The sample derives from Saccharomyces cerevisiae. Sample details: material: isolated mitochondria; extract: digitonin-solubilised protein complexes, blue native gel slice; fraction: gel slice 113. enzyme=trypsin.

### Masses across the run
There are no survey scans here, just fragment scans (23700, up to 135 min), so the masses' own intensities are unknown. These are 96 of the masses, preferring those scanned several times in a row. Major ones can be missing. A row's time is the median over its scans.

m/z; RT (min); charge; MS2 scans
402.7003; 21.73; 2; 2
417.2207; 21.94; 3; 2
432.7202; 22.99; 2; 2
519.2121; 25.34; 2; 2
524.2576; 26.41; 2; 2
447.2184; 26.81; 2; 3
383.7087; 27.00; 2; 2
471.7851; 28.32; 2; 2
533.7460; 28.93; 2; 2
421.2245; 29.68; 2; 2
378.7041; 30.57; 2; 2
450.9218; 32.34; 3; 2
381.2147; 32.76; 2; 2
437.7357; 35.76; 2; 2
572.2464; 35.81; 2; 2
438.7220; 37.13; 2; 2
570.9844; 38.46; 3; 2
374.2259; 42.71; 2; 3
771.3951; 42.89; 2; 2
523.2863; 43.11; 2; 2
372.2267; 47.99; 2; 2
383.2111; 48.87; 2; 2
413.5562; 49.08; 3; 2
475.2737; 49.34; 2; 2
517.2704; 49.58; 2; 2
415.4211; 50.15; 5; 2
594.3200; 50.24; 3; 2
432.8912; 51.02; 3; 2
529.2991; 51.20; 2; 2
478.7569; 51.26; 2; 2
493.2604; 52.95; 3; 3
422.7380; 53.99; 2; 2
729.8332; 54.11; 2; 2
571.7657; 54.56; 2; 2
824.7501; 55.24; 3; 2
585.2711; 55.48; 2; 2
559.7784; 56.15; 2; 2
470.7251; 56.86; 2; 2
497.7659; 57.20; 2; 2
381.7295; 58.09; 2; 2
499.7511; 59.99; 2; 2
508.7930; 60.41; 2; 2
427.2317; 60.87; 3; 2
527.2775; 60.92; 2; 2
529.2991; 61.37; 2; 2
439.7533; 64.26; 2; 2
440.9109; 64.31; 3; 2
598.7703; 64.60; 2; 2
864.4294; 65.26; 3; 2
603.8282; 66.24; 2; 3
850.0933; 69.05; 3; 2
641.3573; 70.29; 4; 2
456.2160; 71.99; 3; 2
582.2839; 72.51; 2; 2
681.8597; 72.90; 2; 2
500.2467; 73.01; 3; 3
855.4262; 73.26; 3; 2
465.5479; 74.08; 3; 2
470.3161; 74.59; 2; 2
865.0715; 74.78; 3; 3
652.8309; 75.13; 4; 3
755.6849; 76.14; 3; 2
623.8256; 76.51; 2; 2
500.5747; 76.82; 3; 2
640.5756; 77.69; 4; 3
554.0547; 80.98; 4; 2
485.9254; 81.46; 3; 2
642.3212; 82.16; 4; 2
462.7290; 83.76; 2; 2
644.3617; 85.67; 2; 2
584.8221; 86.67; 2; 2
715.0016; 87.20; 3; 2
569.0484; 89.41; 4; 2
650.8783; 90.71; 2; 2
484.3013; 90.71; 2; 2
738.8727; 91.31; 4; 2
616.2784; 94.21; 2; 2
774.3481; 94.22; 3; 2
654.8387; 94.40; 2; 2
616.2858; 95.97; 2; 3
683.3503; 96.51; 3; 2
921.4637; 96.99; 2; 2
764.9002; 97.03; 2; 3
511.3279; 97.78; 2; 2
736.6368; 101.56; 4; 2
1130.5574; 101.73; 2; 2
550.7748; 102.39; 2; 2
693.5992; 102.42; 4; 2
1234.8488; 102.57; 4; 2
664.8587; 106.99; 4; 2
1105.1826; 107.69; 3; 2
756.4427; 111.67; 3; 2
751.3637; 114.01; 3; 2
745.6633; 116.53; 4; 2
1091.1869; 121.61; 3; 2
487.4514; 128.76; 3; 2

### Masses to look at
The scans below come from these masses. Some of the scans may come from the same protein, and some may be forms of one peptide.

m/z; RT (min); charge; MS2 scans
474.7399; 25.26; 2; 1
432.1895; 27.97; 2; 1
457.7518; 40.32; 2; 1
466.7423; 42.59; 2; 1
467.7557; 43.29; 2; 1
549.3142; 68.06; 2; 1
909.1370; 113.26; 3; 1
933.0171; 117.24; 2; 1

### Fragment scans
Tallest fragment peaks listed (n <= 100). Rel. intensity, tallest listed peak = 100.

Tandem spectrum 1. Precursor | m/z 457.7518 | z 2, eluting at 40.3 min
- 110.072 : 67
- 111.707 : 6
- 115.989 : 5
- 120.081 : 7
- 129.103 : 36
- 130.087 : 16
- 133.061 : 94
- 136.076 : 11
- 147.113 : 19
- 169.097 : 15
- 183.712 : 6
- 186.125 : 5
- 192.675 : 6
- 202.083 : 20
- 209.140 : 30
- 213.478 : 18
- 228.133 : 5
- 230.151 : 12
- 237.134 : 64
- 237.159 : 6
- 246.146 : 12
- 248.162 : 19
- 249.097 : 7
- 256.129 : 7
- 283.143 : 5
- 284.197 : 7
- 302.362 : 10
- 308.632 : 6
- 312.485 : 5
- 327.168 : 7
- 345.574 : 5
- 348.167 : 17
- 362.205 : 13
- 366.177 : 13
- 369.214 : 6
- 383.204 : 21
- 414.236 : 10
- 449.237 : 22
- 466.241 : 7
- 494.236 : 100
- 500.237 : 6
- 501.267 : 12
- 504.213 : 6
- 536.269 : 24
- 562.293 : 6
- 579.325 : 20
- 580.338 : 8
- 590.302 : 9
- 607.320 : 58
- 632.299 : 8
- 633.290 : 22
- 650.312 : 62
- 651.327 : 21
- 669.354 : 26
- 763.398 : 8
Explained peaks: 147.113 -> y_1 +K, 248.162 -> y_2 +T, 237.134 -> b_2 +VH, 366.177 -> b_3 +E, 129.103 -> y_1-H2O, 130.087 -> y_1-NH3, 230.151 -> y_2-H2O, 348.167 -> b_3-H2O, 209.140 -> a_2, 449.237 -> p-NH3++, 110.072 -> immonium H
Suggested sequence: VHESTITK
Certainty: probable
Source protein: Putative guanine nucleotide-exchange factor SED4 (SED4, P25365)
Looks chimeric with: HVEQLLNSSNTK, 3+, precursor 457.24. Ions: 362.205 -> y_3, 494.236 -> b_4, 536.269 -> y_5, 607.320 -> b_5, 650.312 -> y_6, 763.398 -> y_7

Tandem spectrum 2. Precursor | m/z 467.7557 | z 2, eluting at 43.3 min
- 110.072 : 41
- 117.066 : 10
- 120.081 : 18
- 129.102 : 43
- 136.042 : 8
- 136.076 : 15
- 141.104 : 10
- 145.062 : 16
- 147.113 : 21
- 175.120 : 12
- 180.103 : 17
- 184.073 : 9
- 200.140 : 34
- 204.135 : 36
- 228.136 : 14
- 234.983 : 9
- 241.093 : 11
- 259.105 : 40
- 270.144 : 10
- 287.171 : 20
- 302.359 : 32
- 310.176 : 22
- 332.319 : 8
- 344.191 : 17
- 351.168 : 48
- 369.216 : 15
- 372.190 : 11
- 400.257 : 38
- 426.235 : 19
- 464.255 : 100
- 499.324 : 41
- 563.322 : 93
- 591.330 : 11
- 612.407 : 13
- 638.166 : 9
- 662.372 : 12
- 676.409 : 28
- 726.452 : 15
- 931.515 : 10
Explained peaks: 147.113 -> y_1 +K, 204.135 -> y_2 +G, 351.168 -> y_3 +M(ox), 464.255 -> y_4 +L, 563.322 -> y_5 +V, 676.409 -> y_6 +L, 145.062 -> b_2 +GS, 259.105 -> b_3 +N, 372.190 -> b_4 +L, 129.102 -> y_1-H2O, 287.171 -> y_3-CH4SO, 400.257 -> y_4-CH4SO, 499.324 -> y_5-CH4SO, 612.407 -> y_6-CH4SO, 726.452 -> y_7-CH4SO, 241.093 -> b_3-H2O, 117.066 -> a_2, 344.191 -> a_4, 200.140 -> internal NL-CO, 228.136 -> internal NL
Suggested sequence: GSNLVLM(ox)GK
Certainty: confident
Source protein: Probable electron transfer flavoprotein subunit beta (CIR1, P42940)

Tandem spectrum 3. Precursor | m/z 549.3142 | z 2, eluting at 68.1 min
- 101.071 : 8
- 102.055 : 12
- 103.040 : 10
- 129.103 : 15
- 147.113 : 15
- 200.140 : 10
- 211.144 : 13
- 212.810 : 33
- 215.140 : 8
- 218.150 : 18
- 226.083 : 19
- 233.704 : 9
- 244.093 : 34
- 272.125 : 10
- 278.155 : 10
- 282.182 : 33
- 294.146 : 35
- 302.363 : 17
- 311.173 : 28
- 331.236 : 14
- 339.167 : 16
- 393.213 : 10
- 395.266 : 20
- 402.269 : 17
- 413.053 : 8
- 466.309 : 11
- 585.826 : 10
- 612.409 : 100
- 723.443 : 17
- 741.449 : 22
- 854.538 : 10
Explained peaks: 147.113 -> y_1 +K, 218.150 -> y_2 +A, 331.236 -> y_3 +I, 402.269 -> y_4 +A, 612.409 -> y_6 +PL, 741.449 -> y_7 +E, 854.538 -> y_8 +I, 244.093 -> b_2 +EN, 129.103 -> y_1-H2O, 200.140 -> y_2-H2O, 723.443 -> y_7-H2O, 226.083 -> b_2-H2O, 339.167 -> b_3-H2O, 102.055 -> a_1, 211.144 -> internal PL, 282.182 -> internal PLA, 395.266 -> internal PLAI
Suggested sequence: ENIEPLAIAK
Certainty: confident
Source protein: Probable electron transfer flavoprotein subunit beta (CIR1, P42940)

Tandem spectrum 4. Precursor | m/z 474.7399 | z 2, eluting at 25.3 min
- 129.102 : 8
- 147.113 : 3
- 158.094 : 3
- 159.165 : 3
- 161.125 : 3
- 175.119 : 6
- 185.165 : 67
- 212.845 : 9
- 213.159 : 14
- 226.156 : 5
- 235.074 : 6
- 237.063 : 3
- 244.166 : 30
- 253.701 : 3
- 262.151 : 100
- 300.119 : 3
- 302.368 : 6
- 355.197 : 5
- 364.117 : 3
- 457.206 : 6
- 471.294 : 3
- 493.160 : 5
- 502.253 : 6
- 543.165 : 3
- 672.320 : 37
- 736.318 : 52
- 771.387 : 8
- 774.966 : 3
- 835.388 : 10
Explained peaks: 147.113 -> y_1 +K, 244.166 -> y_2 +P, 502.253 -> y_4 +EE, 736.318 -> y_6 +SM(ox), 835.388 -> y_7 +V, 213.159 -> b_2 +IV, 129.102 -> y_1-H2O, 226.156 -> y_2-H2O, 355.197 -> y_3-H2O, 672.320 -> y_6-CH4SO, 771.387 -> y_7-CH4SO, 185.165 -> a_2, 235.074 -> internal SM(ox), 364.117 -> internal SM(ox)E, 493.160 -> internal SM(ox)EE
Suggested sequence: IVSM(ox)EEPK
Certainty: confident
Source protein: Probable electron transfer flavoprotein subunit beta (CIR1, P42940)

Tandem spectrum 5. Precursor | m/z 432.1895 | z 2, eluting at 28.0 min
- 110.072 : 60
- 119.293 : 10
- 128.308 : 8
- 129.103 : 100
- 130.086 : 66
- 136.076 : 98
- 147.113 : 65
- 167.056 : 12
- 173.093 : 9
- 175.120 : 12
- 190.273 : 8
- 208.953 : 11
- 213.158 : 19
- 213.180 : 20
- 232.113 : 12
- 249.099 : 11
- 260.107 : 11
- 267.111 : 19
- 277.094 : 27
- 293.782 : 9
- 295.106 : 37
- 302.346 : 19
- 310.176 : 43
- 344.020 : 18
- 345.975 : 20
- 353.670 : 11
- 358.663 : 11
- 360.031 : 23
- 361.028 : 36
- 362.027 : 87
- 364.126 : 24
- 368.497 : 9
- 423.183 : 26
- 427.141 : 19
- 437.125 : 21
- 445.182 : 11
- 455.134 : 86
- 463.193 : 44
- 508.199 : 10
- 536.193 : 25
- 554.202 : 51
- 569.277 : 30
Explained peaks: none made
Suggested sequence: no peptide assigned

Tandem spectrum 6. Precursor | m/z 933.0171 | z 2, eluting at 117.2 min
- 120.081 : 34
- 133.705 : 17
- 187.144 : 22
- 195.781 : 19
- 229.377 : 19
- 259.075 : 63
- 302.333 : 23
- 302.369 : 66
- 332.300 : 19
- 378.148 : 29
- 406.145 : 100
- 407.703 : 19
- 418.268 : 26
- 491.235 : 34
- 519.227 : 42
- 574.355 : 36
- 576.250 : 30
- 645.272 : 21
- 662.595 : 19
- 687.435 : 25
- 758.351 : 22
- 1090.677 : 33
Explained peaks: 418.268 -> y_4, 574.355 -> y_6 +GV, 687.435 -> y_7 +L, 259.075 -> b_2 +(pyro)-QM(ox), 406.145 -> b_3 +F, 519.227 -> b_4 +L, 576.250 -> b_5 +G, 645.272 -> b_6-H2O, 758.351 -> b_7-H2O, 378.148 -> a_3, 491.235 -> a_4, 120.081 -> immonium F
Suggested sequence: (pyro)-QM(ox)FLGSLFGVVLGVTVAK
Certainty: probable
Source protein: Protein FUN14 (FUN14, P18411)

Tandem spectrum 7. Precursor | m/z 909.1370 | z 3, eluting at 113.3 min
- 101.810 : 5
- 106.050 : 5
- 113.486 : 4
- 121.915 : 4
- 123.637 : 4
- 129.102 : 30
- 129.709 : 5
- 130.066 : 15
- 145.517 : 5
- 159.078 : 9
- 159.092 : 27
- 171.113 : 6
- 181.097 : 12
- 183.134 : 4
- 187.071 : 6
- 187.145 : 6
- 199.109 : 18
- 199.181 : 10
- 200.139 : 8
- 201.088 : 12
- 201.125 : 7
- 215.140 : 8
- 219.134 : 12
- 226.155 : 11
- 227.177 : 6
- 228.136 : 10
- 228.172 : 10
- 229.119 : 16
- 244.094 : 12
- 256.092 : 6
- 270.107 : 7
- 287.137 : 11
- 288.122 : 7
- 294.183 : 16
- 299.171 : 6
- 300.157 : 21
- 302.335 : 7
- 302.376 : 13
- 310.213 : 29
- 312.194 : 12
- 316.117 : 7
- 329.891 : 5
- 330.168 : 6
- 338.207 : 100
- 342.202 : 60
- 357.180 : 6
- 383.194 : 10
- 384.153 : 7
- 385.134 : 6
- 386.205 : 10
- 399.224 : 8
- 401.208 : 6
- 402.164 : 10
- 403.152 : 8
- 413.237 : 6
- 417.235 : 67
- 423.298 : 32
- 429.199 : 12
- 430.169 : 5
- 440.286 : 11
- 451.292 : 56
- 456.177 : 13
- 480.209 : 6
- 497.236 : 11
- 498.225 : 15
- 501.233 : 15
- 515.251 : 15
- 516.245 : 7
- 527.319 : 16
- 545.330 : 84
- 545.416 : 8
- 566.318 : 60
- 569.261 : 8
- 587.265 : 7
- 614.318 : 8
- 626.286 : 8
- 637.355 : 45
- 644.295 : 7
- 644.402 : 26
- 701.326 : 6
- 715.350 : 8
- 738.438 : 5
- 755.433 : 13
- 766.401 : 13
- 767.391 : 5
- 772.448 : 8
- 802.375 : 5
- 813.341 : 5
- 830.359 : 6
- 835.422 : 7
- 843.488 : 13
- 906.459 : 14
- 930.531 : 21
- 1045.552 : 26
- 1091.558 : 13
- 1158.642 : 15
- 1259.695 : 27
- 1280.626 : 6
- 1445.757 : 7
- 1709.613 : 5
Explained peaks: none made
Suggested sequence: not identified

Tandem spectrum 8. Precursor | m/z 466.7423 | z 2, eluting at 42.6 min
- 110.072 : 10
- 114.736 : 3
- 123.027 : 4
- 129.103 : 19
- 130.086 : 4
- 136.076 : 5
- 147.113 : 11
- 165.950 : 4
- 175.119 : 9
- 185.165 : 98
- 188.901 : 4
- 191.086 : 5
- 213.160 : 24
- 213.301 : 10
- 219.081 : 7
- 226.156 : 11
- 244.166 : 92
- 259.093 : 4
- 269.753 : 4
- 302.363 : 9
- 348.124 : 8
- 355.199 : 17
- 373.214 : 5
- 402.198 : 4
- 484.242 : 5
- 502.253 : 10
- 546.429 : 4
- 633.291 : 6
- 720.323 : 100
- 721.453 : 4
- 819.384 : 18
Relative to scan 4, the neutral mass is about 16.00 Da lighter. Recurring here: that scan's b_2, y_1, y_2 and y_4. Shifted by that mass: scan 4's y_6 to 720.323, y_7 to 819.384.
Explained peaks: 147.113 -> y_1 +K, 244.166 -> y_2 +P, 373.214 -> y_3 +E, 502.253 -> y_4 +E, 633.291 -> y_5 +M, 720.323 -> y_6 +S, 819.384 -> y_7 +V, 213.160 -> b_2 +IV, 129.103 -> y_1-H2O, 130.086 -> y_1-NH3, 226.156 -> y_2-H2O, 355.199 -> y_3-H2O, 484.242 -> y_4-H2O, 185.165 -> a_2, 191.086 -> internal SM-CO, 219.081 -> internal SM, 259.093 -> internal EE, 348.124 -> internal SME
Suggested sequence: IVSMEEPK
Certainty: confident
Source protein: Probable electron transfer flavoprotein subunit beta (CIR1, P42940)

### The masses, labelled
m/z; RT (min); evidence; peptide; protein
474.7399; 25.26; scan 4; IVSM(ox)EEPK; CIR1
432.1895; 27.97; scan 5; unknown; -
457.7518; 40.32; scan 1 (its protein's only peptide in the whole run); VHESTITK; SED4 (rests on one peptide)
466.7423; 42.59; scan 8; IVSMEEPK; CIR1
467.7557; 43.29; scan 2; GSNLVLM(ox)GK; CIR1
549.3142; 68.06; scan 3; ENIEPLAIAK; CIR1
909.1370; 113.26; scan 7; unknown; -
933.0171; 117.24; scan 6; (pyro)-QM(ox)FLGSLFGVVLGVTVAK; FUN14

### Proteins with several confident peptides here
- Scans 2, 3, 4 and 8: 3 peptides of Probable electron transfer flavoprotein subunit beta (CIR1, P42940). These scans cover residues 100-109, 119-127 and 230-237 of its 261 residues.